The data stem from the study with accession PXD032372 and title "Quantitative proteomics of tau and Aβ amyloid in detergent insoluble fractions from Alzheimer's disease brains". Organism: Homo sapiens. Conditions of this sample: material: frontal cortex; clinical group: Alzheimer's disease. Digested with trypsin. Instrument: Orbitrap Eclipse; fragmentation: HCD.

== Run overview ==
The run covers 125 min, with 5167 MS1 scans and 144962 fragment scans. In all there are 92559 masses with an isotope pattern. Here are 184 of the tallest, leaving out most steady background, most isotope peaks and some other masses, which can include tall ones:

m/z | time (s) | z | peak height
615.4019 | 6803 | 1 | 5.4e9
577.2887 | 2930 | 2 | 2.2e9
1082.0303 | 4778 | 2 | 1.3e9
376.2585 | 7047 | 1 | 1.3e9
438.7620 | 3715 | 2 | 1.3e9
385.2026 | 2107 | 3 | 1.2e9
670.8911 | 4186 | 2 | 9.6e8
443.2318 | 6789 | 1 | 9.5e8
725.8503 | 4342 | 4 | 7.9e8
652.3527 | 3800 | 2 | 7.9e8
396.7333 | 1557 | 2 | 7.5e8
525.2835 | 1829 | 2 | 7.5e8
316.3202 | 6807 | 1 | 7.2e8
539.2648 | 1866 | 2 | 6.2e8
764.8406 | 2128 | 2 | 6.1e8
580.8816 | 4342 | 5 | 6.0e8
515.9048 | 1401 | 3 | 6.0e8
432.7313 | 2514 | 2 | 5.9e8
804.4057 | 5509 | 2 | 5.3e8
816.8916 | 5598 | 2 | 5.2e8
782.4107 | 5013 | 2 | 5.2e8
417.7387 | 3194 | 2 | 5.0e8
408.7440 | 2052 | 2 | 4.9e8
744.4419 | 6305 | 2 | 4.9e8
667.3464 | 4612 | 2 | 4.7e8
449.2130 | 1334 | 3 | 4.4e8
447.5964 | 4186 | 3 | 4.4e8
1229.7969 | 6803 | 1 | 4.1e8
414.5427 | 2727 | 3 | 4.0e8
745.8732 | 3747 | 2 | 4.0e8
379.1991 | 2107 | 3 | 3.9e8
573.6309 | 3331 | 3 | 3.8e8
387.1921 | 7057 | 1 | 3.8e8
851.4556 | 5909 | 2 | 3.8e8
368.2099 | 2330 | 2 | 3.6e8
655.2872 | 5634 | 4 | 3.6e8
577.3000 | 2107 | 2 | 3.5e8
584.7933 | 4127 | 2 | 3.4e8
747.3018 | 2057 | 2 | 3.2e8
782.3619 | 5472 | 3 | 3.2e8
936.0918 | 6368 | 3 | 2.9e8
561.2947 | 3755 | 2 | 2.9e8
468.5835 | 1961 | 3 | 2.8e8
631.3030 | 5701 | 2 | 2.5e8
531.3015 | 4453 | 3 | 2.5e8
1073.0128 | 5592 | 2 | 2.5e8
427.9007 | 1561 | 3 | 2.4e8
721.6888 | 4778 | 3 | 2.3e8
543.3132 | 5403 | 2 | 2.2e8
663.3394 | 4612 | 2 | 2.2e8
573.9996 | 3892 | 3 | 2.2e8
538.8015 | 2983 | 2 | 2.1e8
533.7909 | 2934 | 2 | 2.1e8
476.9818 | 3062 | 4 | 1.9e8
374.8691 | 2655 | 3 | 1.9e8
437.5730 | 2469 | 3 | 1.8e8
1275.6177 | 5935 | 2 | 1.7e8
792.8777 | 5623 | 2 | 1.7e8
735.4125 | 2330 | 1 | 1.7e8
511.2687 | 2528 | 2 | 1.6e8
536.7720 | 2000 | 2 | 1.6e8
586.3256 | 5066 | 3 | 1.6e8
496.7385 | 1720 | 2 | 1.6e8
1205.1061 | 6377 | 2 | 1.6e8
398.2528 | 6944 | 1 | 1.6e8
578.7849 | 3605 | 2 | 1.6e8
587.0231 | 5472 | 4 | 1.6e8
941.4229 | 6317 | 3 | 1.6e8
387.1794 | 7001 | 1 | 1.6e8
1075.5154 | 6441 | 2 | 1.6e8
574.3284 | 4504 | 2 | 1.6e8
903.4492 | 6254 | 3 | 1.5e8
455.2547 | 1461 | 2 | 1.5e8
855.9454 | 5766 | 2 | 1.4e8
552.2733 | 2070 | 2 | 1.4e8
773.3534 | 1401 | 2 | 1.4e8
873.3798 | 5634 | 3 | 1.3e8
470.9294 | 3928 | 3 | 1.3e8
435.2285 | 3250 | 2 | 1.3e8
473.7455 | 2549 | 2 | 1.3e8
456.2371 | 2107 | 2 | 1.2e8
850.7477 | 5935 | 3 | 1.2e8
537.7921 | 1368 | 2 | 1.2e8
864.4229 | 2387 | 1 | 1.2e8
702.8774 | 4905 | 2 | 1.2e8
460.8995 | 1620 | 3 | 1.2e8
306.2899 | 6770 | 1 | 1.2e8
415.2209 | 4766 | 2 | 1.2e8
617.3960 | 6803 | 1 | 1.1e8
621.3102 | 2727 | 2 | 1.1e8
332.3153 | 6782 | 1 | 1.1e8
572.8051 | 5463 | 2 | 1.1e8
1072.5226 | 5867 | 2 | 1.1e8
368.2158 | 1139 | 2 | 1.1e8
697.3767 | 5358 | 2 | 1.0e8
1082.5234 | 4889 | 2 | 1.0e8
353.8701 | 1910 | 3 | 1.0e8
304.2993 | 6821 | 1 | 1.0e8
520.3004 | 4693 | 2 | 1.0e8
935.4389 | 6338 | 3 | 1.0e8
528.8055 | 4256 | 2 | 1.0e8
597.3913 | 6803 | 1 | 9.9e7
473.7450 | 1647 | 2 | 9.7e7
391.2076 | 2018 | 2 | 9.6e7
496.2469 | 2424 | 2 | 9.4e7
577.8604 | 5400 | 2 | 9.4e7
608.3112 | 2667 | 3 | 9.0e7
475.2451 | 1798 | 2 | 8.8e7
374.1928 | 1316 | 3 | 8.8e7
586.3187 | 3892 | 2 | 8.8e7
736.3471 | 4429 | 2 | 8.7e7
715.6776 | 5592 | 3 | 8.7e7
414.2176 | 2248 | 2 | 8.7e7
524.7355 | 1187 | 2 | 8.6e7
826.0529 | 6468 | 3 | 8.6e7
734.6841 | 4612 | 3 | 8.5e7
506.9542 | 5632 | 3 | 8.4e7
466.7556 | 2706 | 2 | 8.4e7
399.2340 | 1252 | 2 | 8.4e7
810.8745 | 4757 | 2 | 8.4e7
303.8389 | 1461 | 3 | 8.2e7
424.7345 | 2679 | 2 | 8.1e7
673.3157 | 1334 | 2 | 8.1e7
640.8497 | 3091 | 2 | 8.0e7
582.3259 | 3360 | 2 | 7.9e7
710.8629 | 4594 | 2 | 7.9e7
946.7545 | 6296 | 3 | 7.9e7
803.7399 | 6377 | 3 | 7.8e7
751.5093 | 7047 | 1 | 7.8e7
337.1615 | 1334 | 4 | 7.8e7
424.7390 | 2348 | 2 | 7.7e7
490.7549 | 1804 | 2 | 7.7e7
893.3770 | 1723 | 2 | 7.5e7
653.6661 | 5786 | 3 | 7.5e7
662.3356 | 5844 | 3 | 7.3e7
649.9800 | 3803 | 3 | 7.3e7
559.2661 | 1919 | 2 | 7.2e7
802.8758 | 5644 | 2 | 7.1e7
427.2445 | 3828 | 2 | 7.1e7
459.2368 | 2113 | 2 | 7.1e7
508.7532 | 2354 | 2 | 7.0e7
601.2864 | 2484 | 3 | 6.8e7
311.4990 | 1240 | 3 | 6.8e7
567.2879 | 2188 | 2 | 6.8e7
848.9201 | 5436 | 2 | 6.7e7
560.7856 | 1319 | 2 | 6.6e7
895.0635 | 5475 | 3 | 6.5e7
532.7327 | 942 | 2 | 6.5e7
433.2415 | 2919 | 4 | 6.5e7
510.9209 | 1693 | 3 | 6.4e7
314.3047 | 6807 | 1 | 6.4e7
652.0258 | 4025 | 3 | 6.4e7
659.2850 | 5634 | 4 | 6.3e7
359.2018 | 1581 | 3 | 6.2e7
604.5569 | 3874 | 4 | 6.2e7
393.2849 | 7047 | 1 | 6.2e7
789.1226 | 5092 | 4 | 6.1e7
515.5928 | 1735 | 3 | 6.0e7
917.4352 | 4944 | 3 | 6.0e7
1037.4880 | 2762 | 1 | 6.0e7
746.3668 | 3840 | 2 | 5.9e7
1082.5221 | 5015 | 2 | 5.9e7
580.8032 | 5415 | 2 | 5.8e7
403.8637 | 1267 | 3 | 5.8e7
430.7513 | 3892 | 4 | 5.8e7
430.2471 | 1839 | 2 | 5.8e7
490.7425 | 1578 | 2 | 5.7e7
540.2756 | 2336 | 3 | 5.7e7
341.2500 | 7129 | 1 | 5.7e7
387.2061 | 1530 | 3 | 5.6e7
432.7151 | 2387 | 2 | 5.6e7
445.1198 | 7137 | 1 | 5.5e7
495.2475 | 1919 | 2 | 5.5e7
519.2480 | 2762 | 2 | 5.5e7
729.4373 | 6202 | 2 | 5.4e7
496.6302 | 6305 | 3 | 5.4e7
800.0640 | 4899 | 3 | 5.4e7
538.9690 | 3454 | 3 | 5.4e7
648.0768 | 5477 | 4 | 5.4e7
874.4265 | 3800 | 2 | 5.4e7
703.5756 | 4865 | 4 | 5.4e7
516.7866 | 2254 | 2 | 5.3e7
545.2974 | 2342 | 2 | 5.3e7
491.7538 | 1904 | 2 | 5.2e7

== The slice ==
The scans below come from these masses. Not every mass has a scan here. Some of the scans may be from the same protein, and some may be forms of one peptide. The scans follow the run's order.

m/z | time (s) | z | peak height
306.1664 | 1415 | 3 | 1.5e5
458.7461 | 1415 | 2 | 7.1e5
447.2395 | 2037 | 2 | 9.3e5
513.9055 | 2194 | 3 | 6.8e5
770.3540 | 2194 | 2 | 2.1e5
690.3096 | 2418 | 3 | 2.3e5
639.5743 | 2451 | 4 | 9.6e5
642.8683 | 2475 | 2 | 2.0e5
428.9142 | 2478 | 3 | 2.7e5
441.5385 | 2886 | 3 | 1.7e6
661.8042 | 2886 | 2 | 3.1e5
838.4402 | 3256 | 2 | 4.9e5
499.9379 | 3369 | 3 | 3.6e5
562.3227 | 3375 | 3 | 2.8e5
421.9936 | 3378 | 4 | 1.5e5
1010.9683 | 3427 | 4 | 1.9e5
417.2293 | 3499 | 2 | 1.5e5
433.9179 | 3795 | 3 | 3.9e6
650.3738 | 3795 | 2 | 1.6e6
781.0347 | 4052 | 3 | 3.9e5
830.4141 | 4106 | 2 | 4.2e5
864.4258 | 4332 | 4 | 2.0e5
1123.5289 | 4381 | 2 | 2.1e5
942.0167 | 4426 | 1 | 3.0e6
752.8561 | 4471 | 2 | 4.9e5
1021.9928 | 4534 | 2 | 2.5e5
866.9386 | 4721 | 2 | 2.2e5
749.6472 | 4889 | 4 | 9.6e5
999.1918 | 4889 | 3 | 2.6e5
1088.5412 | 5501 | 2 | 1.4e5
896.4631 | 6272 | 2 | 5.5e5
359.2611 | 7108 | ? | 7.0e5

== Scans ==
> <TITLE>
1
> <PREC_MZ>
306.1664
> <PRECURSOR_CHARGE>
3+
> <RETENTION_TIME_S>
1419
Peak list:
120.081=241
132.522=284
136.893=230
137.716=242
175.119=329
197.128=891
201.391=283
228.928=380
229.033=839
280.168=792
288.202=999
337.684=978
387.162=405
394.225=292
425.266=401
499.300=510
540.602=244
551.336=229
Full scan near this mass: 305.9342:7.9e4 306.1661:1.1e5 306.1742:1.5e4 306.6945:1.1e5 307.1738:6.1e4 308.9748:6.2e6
Rank 1: ELDRDLR
Confidence: 99%
From: Protein bassoon (BSN, Q9UPA5)
Assigned peaks:
ion	m/z
y1	175.119
y4 2+	280.168
y2	288.202
y5 2+	337.684
int. DRD	387.162
y6 2+	394.225

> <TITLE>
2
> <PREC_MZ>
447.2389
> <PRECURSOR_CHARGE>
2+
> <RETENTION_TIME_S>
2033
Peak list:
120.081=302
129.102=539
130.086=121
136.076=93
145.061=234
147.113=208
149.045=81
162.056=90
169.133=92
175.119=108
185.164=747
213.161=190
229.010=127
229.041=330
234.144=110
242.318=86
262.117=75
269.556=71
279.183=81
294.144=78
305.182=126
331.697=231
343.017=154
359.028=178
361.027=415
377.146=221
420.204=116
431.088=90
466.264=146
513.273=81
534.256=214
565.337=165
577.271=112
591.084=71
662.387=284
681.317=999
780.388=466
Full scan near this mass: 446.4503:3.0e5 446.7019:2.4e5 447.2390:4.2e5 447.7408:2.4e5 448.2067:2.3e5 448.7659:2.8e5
Rank 1: IVFNDASK
Confidence: 99%
From: Protein bassoon (BSN, Q9UPA5)
Assigned peaks:
ion	m/z
imm. F	120.081
y1-H2O	129.102
y1-NH3	130.086
y1	147.113
a2	185.164
b2	213.161
y2	234.144
int. FN	262.117
y3	305.182
int. FND	377.146
y4	420.204
y5	534.256
y6	681.317
y7	780.388

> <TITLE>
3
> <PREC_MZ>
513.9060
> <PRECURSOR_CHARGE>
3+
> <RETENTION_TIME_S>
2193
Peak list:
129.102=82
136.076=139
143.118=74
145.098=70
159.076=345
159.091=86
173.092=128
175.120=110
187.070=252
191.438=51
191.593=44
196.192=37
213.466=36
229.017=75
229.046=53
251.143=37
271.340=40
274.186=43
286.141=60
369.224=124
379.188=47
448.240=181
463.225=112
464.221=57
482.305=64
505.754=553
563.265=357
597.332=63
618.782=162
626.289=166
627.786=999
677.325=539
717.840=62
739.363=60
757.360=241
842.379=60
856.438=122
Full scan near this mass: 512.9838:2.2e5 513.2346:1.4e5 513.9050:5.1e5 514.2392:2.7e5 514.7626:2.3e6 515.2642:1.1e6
Rank 1: DAVEDDRIYGGSSR
Confidence: 99%
From: Protein bassoon (BSN, Q9UPA5)
Assigned peaks:
ion	m/z
imm. Y	136.076
a2	159.076
y1	175.120
b2	187.070
b3	286.141
y8 2+	448.240
y5	463.225
y9 2+	505.754
y10 2+	563.265
y11-H2O 2+	618.782
y6	626.289
y11 2+	627.786
y12 2+	677.325
y7	739.363
Likely co-fragmented peptide: TAVC[+57.0215]DIPPR (2+, m/z 514.76): b2 173.092, y3 369.224, y4 482.305, y5 597.332, y6 757.360, y7 856.438

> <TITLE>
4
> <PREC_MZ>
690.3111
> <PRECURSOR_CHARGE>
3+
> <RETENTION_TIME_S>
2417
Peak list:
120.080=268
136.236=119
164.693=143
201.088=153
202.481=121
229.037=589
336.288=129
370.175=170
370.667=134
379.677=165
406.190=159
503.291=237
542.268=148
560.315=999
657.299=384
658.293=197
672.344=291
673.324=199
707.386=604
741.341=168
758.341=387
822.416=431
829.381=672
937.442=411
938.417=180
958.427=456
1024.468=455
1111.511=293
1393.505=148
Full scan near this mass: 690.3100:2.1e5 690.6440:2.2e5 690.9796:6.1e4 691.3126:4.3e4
Rank 1: REQQDTAESSDDFGSQLR
Confidence: 99%
From: Protein bassoon (BSN, Q9UPA5)
Assigned peaks:
ion	m/z
imm. F	120.080
int. AE	201.088
b6-H2O 2+	370.667
b6 2+	379.677
b7-H2O 2+	406.190
y4	503.291
b4	542.268
y5	560.315
b5	657.299
y6	707.386
b6	758.341
y7	822.416
b7	829.381
y8	937.442
b8	958.427
y9	1024.468
y10	1111.511

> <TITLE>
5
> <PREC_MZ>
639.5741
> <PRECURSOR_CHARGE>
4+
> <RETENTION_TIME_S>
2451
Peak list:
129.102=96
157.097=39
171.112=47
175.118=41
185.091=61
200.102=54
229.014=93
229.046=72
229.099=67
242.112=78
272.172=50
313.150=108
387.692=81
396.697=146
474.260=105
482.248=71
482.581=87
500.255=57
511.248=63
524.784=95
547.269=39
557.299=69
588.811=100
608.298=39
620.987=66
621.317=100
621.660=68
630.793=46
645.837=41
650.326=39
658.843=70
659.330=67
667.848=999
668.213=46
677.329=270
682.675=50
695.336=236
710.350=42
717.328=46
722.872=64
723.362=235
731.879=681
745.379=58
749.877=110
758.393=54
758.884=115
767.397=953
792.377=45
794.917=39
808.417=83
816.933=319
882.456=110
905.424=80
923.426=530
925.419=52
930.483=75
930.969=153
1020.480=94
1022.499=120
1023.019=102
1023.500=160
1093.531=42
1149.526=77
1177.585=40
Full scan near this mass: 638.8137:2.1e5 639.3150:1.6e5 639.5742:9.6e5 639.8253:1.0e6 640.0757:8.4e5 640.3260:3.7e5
Rank 1: SPGAPTPSPMVAQGTQTPHRPSTPR
Confidence: 98%
From: Protein bassoon (BSN, Q9UPA5)
Assigned peaks:
ion	m/z
a2	157.097
int. VA	171.112
y1	175.118
b2	185.091
int. AQ	200.102
int. PM	229.099
b3	242.112
y2	272.172
b4	313.150
y8 2+	474.260
b6	511.248
y9 2+	524.784
y5	557.299
y10 2+	588.811
b7	608.298
y17 3+	620.987
y17 3+ 13C	621.317
y12-H2O 2+	658.843
y12-NH3 2+	659.330
y12 2+	667.848
b8-H2O	677.329
b8	695.336
y13-H2O 2+	722.872
y13-NH3 2+	723.362
y13 2+	731.879
y14-H2O 2+	758.393
y14-NH3 2+	758.884
y14 2+	767.397
b9	792.377
y15-NH3 2+	808.417
y15 2+	816.933
y16 2+	882.456
b10-H2O	905.424
b10	923.426
y8-NH3	930.483
y17 2+	930.969
b11	1022.499
y19 2+	1023.019
b12	1093.531
y23-NH3 2+	1177.585

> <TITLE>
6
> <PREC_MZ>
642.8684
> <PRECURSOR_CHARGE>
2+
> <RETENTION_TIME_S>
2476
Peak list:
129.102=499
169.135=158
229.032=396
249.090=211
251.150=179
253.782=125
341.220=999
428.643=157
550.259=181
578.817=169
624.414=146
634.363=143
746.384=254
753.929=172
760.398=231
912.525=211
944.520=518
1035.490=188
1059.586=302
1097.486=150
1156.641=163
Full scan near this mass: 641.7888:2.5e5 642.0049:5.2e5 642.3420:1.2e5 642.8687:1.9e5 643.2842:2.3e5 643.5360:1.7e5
Rank 1: KPFSSNVIAPPK
Confidence: 99%
From: Cytoplasmic polyadenylation element-binding protein 3 (CPEB3, Q8NE35)
Assigned peaks:
ion	m/z
y1-H2O	129.102
y3	341.220
y11 2+	578.817
y6	624.414
parent-NH3 2+	634.363
b7	760.398
y9	912.525
b9	944.520
y10	1059.586
y11	1156.641

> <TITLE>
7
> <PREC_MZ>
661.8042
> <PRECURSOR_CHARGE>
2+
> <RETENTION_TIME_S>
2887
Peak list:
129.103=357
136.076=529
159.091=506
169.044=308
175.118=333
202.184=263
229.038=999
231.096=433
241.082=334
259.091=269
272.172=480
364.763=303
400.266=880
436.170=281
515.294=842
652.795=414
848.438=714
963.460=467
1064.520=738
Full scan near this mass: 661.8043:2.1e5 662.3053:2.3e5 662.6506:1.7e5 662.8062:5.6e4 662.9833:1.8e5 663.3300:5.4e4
Rank 1: EETDWFDKPR
Confidence: 99%
From: Protein bassoon (BSN, Q9UPA5) (or a close relative)
Assigned peaks:
ion	m/z
imm. W	159.091
y1	175.118
a2	231.096
b2-H2O	241.082
b2	259.091
y2	272.172
y3	400.266
y4	515.294
parent-H2O 2+	652.795
y6	848.438
y7	963.460
y8	1064.520

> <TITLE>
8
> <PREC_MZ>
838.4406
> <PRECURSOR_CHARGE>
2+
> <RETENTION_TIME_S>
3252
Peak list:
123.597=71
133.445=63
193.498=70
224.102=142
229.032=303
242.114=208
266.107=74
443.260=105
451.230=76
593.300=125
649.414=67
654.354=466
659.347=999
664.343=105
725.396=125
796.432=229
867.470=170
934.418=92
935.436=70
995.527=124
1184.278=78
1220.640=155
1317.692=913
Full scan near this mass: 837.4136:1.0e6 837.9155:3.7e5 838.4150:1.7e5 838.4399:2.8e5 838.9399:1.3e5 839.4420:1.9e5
Rank 1: ATSVPGPAQAAAPPEVGR
Confidence: 90%
From: Protein bassoon (BSN, Q9UPA5)
Assigned peaks:
ion	m/z
b3-H2O	242.114
int. PGPAQ	451.230
y6	654.354
y14 2+	659.347
y7	725.396
y8	796.432
y9	867.470
y10	995.527
y13	1220.640
y14	1317.692

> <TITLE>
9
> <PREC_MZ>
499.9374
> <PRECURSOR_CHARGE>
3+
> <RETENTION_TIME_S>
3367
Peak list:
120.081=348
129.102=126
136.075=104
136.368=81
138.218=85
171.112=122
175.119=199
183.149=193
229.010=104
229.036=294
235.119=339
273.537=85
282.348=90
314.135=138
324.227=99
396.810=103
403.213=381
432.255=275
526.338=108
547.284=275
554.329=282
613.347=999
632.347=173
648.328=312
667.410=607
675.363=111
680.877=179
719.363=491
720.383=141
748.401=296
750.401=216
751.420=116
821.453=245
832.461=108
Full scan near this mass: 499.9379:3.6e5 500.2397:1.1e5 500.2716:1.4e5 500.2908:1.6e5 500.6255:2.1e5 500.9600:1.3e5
Rank 1: HPTDLLAHPLPMR
Confidence: 99%
From: Protein bassoon (BSN, Q9UPA5)
Assigned peaks:
ion	m/z
y1	175.119
b2	235.119
int. PTD	314.135
y3	403.213
y5	613.347
y11 2+	632.347
y12 2+	680.877
b7	748.401
y6	750.401
y7	821.453

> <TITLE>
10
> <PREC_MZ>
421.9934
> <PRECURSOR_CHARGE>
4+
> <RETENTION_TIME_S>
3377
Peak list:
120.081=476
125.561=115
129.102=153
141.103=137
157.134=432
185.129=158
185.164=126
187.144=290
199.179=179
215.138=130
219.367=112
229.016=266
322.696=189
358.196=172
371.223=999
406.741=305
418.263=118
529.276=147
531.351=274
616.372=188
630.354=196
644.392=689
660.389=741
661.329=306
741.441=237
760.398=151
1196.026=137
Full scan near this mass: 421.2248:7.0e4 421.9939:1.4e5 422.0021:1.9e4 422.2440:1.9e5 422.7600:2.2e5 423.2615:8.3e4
Rank 1: KPFSSNVIAPPKFPR
Confidence: 90%
From: Cytoplasmic polyadenylation element-binding protein 3 (CPEB3, Q8NE35)
Assigned peaks:
ion	m/z
imm. F	120.081
int. IA-CO	157.134
int. IA	185.129
y5 2+	322.696
y6 2+	371.223
y7 2+	406.741
b5-H2O	529.276
y5	644.392
b6	661.329
y6	741.441
b7	760.398

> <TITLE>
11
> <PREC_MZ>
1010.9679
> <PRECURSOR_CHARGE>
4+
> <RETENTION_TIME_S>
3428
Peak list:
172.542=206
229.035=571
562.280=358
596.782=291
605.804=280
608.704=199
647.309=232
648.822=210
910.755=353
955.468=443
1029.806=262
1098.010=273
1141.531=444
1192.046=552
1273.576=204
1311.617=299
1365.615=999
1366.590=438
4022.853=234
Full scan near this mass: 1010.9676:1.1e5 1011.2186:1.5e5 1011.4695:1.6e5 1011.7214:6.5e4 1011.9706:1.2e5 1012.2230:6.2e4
Rank 1: SRGEHSSTLPASTPSYTSGTSPTSLSSLEEDSDSSPSRR
Confidence: 60%
From: Protein bassoon (BSN, Q9UPA5), if the peptide is right
Assigned peaks:
ion	m/z
b11 2+	562.280
b12-H2O 2+	596.782
b12 2+	605.804
b13-H2O 2+	647.309
y26 3+	910.755
b9	955.468
y21 2+	1098.010
y22 2+	1141.531
y23 2+	1192.046
y24 2+	1273.576
b13	1311.617
y26 2+	1365.615

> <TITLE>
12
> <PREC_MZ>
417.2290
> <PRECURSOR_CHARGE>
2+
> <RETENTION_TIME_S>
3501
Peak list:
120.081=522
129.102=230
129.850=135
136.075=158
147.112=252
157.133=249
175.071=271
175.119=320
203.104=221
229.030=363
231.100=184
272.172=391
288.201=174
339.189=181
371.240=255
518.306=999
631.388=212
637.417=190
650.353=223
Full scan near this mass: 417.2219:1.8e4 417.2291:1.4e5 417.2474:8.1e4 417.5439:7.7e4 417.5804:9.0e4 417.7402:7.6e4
Rank 1: DSLFVPR
Confidence: 99%
From: Sodium channel protein type 1 subunit alpha (SCN1A, P35498)
Assigned peaks:
ion	m/z
imm. F	120.081
a2	175.071
y1	175.119
y2	272.172
y3	371.240
y4	518.306
y5	631.388

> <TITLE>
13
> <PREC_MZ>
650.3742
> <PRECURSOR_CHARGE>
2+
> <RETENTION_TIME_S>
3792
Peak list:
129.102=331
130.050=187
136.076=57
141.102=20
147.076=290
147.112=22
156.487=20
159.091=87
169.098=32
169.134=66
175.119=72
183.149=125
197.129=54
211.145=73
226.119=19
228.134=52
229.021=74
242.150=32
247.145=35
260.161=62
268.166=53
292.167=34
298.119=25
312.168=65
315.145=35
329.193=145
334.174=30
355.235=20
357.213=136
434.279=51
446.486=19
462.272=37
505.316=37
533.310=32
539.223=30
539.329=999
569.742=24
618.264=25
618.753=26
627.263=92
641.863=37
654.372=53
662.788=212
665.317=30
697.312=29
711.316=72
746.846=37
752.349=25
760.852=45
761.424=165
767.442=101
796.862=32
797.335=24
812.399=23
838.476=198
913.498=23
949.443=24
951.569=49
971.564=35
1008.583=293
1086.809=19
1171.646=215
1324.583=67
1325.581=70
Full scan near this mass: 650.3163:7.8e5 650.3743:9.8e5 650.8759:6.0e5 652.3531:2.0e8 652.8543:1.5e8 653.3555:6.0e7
Rank 1: KYGLALDPIPGR
Confidence: 99%
From: Protein bassoon (BSN, Q9UPA5)
Assigned peaks:
ion	m/z
imm. Y	136.076
y1	175.119
int. PI-CO	183.149
int. PI	211.145
int. GLA	242.150
int. IPG	268.166
b2	292.167
y3-NH3	312.168
y3	329.193
int. GLAL	355.235
a4	434.279
b4	462.272
a5	505.316
b5	533.310
y5	539.329
parent-NH3 2+	641.863
b7	761.424
y7	767.442
y8	838.476
y9	951.569
b9	971.564
y10	1008.583
y11	1171.646

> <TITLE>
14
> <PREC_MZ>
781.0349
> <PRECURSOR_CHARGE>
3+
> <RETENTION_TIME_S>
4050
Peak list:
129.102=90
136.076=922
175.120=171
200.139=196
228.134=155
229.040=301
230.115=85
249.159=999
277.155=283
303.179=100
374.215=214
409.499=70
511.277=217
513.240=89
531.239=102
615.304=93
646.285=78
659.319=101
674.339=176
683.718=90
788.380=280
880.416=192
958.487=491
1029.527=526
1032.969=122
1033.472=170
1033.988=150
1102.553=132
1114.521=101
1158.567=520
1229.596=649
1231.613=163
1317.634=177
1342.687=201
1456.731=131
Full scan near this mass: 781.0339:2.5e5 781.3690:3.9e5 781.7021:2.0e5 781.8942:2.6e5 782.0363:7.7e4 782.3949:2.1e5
Rank 1: LYSSMSDTNLAEAGLNYHAQR
Confidence: 99%
From: Protein bassoon (BSN, Q9UPA5)
Assigned peaks:
ion	m/z
imm. Y	136.076
y1	175.120
int. NL-CO	200.139
int. NL	228.134
a2	249.159
b2	277.155
y2	303.179
y3	374.215
y4	511.277
y11 2+	615.304
y5	674.339
y6	788.380
y16 2+	880.416
y8	958.487
y9	1029.527
y19 2+	1032.969
y19 2+ 13C	1033.472
y20 2+	1114.521
y10	1158.567
y11	1229.596
y12	1342.687
y13	1456.731

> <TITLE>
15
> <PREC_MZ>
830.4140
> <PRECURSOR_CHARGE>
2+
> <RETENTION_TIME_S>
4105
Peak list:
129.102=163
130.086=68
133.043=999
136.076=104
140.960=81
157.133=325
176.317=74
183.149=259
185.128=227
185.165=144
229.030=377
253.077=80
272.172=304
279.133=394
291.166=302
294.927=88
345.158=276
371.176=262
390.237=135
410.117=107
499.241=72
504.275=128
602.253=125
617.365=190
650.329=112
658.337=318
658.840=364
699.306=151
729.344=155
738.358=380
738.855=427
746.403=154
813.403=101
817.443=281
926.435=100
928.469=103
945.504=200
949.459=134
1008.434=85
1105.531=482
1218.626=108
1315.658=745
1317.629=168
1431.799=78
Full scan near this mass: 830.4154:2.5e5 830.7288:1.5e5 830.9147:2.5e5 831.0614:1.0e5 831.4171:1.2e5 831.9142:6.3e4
Rank 1: AIC[+57.0215]PLC[+57.0215]QAELNVGSK
Confidence: 99%
From: Protein bassoon (BSN, Q9UPA5)
Assigned peaks:
ion	m/z
y1-H2O	129.102
y1-NH3	130.086
imm. C(cam)	133.043
a2	157.133
b2	185.128
y3	291.166
b3	345.158
int. IC[+57.0215]P	371.176
y4	390.237
y5	504.275
y6	617.365
y12 2+	658.337
y12 2+ 13C	658.840
y13-H2O 2+	729.344
y13 2+	738.358
y13 2+ 13C	738.855
y7	746.403
y8	817.443
y9-NH3	928.469
y9	945.504
y10	1105.531
y11	1218.626
y12	1315.658

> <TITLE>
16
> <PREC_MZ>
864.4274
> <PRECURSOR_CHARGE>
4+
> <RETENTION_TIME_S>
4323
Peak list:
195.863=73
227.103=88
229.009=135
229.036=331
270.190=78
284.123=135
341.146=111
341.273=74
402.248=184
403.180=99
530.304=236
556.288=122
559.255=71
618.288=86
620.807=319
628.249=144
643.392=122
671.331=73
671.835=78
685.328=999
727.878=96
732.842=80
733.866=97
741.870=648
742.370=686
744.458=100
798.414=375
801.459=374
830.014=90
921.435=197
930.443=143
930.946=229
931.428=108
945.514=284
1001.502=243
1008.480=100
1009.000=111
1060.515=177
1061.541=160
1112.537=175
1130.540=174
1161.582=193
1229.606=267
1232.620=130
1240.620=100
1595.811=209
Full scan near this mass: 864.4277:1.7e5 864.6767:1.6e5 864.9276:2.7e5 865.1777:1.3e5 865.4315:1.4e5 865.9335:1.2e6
Rank 1: RLPHNATTGYEELLPEGGSAEATDGSGTLQGGLR
Confidence: 90%
From: Protein bassoon (BSN, Q9UPA5)
Assigned peaks:
ion	m/z
int. PE	227.103
b2	270.190
int. PEG	284.123
int. PEGG	341.146
y4	402.248
y5	530.304
b10 2+	556.288
b11 2+	620.807
y6	643.392
b12 2+	685.328
b13 2+	741.870
b13 2+ 13C	742.370
b14 2+	798.414
y8	801.459
y20-H2O 2+	921.435
y20 2+	930.443
y20 2+ 13C	930.946
y10	945.514
y12	1161.582
y13	1232.620
b11	1240.620
b14	1595.811

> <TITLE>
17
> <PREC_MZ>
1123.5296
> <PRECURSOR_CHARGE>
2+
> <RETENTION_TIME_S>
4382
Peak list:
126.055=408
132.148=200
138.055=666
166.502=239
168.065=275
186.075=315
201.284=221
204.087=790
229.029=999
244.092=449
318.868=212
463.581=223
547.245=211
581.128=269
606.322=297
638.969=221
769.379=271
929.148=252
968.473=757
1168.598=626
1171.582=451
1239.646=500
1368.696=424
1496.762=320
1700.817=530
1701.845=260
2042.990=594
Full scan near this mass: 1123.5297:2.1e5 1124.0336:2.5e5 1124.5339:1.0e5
Rank 1: GDAVGFQEASLAQYSATTAR with O-linked sugar of composition HexNAc1 (+203.079 Da); the site is not settled
Confidence: 90%
From: Protein bassoon (BSN, Q9UPA5)
Assigned peaks:
ion	m/z
HexNAc fragment oxonium	138.055
HexNAc-2H2O oxonium	168.065
HexNAc-H2O oxonium	186.075
HexNAc oxonium	204.087
b3	244.092
b6	547.245
y6	606.322
y7	769.379
y9	968.473
y11	1168.598
y12	1239.646
y13	1368.696
y14	1496.762
y16	1700.817
Y0	2042.990

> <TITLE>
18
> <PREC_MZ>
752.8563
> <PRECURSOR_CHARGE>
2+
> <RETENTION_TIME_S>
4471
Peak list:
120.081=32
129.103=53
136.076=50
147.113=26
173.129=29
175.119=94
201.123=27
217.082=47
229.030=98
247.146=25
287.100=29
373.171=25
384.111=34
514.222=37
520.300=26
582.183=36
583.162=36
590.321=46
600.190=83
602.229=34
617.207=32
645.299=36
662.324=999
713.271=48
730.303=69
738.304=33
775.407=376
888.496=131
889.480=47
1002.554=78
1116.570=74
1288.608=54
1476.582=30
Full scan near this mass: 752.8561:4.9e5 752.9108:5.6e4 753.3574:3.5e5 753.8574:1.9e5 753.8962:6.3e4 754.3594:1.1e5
Rank 1: TDN[+0.9840]GNNLLPFQDR
Confidence: 95%
From: Cytoplasmic polyadenylation element-binding protein 3 (CPEB3, Q8NE35)
Assigned peaks:
ion	m/z
imm. F	120.081
y1	175.119
b2	217.082
int. N[+0.9840]GN	287.100
b6-NH3	600.190
b6	617.207
y5-NH3	645.299
y5	662.324
b7-NH3	713.271
b7	730.303
y6	775.407
y7	888.496
y8	1002.554
y9	1116.570
y11	1288.608

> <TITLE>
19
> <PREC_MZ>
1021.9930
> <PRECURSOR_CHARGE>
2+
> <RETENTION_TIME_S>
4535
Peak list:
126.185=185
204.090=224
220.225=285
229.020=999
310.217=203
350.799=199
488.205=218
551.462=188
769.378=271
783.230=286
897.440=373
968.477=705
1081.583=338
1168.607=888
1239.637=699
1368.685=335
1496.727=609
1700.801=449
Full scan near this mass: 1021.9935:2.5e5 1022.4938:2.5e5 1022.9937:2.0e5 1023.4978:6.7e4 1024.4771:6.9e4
Rank 1: GDAVGFQEASLAQYSATTAR
Confidence: 90%
From: Protein bassoon (BSN, Q9UPA5)
Assigned peaks:
ion	m/z
y7	769.378
y8	897.440
y9	968.477
y10	1081.583
y11	1168.607
y12	1239.637
y13	1368.685
y14	1496.727
y16	1700.801

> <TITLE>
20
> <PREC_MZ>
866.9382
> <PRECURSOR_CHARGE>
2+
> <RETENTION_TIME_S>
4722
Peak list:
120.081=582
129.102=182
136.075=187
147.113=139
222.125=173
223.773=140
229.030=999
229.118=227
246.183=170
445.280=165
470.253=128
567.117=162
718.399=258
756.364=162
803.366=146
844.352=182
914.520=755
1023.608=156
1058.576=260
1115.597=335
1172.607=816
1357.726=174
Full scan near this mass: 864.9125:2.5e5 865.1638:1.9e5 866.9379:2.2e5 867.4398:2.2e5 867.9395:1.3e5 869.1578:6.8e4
Rank 1: LDFGQGGGSPVC[+57.0215]LAQVK
Confidence: 99%
From: Protein bassoon (BSN, Q9UPA5)
Assigned peaks:
ion	m/z
imm. F	120.081
y1-H2O	129.102
y1	147.113
b2	229.118
y2	246.183
y4	445.280
y6	718.399
y8	914.520
y10	1058.576
y11	1115.597
y12	1172.607

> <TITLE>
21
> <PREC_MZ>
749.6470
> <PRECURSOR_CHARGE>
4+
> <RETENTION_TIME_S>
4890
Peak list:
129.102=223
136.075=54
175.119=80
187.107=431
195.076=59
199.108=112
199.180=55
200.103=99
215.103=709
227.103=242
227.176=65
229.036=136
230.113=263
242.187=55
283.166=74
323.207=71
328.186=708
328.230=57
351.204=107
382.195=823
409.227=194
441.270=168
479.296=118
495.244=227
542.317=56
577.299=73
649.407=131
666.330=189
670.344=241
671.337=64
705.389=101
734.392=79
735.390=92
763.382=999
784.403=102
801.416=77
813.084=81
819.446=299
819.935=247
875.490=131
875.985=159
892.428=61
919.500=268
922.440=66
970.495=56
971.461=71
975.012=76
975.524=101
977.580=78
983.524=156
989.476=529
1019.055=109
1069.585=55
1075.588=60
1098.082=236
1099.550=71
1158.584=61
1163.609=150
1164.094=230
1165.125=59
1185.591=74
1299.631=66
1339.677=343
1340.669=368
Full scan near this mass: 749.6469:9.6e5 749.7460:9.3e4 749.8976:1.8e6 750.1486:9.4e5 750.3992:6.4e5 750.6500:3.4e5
Rank 1: DVLITQMGTAQSIGLKPGPVPEPGAEPHR
Confidence: 99%
From: Protein bassoon (BSN, Q9UPA5)
Assigned peaks:
ion	m/z
y1	175.119
a2	187.107
int. PE-CO	199.108
int. LI-CO	199.180
int. AQ	200.103
b2	215.103
int. PE	227.103
int. LI	227.176
int. TQ	230.113
int. LK	242.187
b3	328.186
int. PGPV	351.204
y7 2+	382.195
y3	409.227
b4	441.270
y9 2+	495.244
b5	542.317
int. PGPVPE	577.299
y6	666.330
y13 2+	670.344
y14 2+	734.392
y7	763.382
b7-NH3	784.403
b7	801.416
y16 2+	819.446
b16-H2O 2+	819.935
y17 2+	875.985
y8	892.428
y18 2+	919.500
y9-H2O	971.461
y19-NH3 2+	975.012
y19 2+	983.524
y9	989.476
y20 2+	1019.055
y21 2+	1069.585
y22 2+	1098.082
b11	1158.584
y23 2+	1163.609
y11	1185.591
y13	1339.677
b13-H2O	1340.669

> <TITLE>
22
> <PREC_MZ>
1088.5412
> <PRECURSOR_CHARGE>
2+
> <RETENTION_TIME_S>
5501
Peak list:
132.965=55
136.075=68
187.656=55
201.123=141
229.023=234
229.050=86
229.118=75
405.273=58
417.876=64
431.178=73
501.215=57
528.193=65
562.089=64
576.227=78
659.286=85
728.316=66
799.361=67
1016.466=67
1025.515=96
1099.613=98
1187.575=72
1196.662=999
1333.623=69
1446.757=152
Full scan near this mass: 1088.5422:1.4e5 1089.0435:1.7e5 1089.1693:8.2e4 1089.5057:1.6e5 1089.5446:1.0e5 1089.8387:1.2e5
Rank 1: DVESDLASYPPPAVSSSLVSR
Confidence: 90%
From: Protein bassoon (BSN, Q9UPA5)
Assigned peaks:
ion	m/z
imm. Y	136.075
int. SL	201.123
int. VE	229.118
b4	431.178
b5-H2O	528.193
b6	659.286
y11	1099.613
y12	1196.662
y14	1446.757

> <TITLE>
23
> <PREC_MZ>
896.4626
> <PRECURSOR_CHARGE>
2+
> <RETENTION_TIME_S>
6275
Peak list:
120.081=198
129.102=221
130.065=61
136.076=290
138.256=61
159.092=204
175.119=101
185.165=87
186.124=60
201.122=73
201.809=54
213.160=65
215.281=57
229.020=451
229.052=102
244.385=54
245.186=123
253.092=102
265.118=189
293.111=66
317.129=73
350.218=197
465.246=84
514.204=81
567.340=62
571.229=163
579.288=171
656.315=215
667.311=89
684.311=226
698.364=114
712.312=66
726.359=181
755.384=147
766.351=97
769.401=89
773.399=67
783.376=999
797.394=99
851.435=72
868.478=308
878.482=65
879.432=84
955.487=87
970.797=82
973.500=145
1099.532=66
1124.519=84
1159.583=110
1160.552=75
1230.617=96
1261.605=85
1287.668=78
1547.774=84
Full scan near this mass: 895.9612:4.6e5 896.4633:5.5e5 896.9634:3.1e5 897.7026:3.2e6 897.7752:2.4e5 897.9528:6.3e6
Rank 1: not identified

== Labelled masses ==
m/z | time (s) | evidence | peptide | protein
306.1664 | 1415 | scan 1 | ELDRDLR | BSN
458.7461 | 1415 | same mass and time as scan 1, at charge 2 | ELDRDLR | BSN
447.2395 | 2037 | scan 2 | IVFNDASK | BSN
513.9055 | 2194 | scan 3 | DAVEDDRIYGGSSR | BSN
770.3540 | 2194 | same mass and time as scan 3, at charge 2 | DAVEDDRIYGGSSR | BSN
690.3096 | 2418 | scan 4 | REQQDTAESSDDFGSQLR | BSN
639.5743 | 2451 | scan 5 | SPGAPTPSPMVAQGTQTPHRPSTPR | BSN
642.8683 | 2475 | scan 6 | KPFSSNVIAPPK | CPEB3
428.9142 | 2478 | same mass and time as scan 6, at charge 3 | KPFSSNVIAPPK | CPEB3
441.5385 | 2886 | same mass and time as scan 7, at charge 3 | EETDWFDKPR | BSN (or a close relative)
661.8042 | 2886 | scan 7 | EETDWFDKPR | BSN (or a close relative)
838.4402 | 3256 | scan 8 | ATSVPGPAQAAAPPEVGR | BSN
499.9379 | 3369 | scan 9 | HPTDLLAHPLPMR | BSN
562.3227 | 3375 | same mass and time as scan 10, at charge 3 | KPFSSNVIAPPKFPR | CPEB3
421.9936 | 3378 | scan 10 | KPFSSNVIAPPKFPR | CPEB3
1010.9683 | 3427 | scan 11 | SRGEHSSTLPASTPSYTSGTSPTSLSSLEEDSDSSPSRR (uncertain) | BSN, if the peptide is right
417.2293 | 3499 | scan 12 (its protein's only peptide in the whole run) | DSLFVPR | SCN1A (rests on one peptide)
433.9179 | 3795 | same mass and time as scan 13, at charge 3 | KYGLALDPIPGR | BSN
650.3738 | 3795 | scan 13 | KYGLALDPIPGR | BSN
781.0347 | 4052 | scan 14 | LYSSMSDTNLAEAGLNYHAQR | BSN
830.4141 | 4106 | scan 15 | AIC[+57.0215]PLC[+57.0215]QAELNVGSK | BSN
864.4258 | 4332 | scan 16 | RLPHNATTGYEELLPEGGSAEATDGSGTLQGGLR | BSN
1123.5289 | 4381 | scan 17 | GDAVGFQEASLAQYSATTAR + O-linked sugar of composition HexNAc1 (+203.079 Da) (site open) | BSN
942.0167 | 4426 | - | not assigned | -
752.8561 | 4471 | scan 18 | TDN[+0.9840]GNNLLPFQDR | CPEB3
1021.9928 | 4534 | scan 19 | GDAVGFQEASLAQYSATTAR | BSN
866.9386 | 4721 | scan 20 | LDFGQGGGSPVC[+57.0215]LAQVK | BSN
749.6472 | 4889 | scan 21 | DVLITQMGTAQSIGLKPGPVPEPGAEPHR | BSN
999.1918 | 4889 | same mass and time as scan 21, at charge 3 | DVLITQMGTAQSIGLKPGPVPEPGAEPHR | BSN
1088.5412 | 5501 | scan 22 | DVESDLASYPPPAVSSSLVSR | BSN
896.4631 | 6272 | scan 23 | not assigned | -
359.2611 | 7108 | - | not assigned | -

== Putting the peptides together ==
- Scans 1, 2, 3, 4, 5, 7, 8, 9, 13, 14, 15, 16, 17, 19, 20, 21 and 22: 16 peptides of Protein bassoon (BSN, Q9UPA5). These scans cover residues 284-301, 386-393, 463-477, 794-811, 896-929, 1520-1544, 1695-1706, 1759-1775, 1815-1843, 1980-2000, 2047-2059, 2077-2096, 2943-2949, 3380-3400, 3429-3442 and 3579-3588 of its 3926 residues. 1 of the peptides could also come from a close relative. Scan 11 may belong here too.
- Scans 6, 10 and 18: 3 peptides of Cytoplasmic polyadenylation element-binding protein 3 (CPEB3, Q8NE35). These scans cover residues 294-308 and 325-337 of its 698 residues.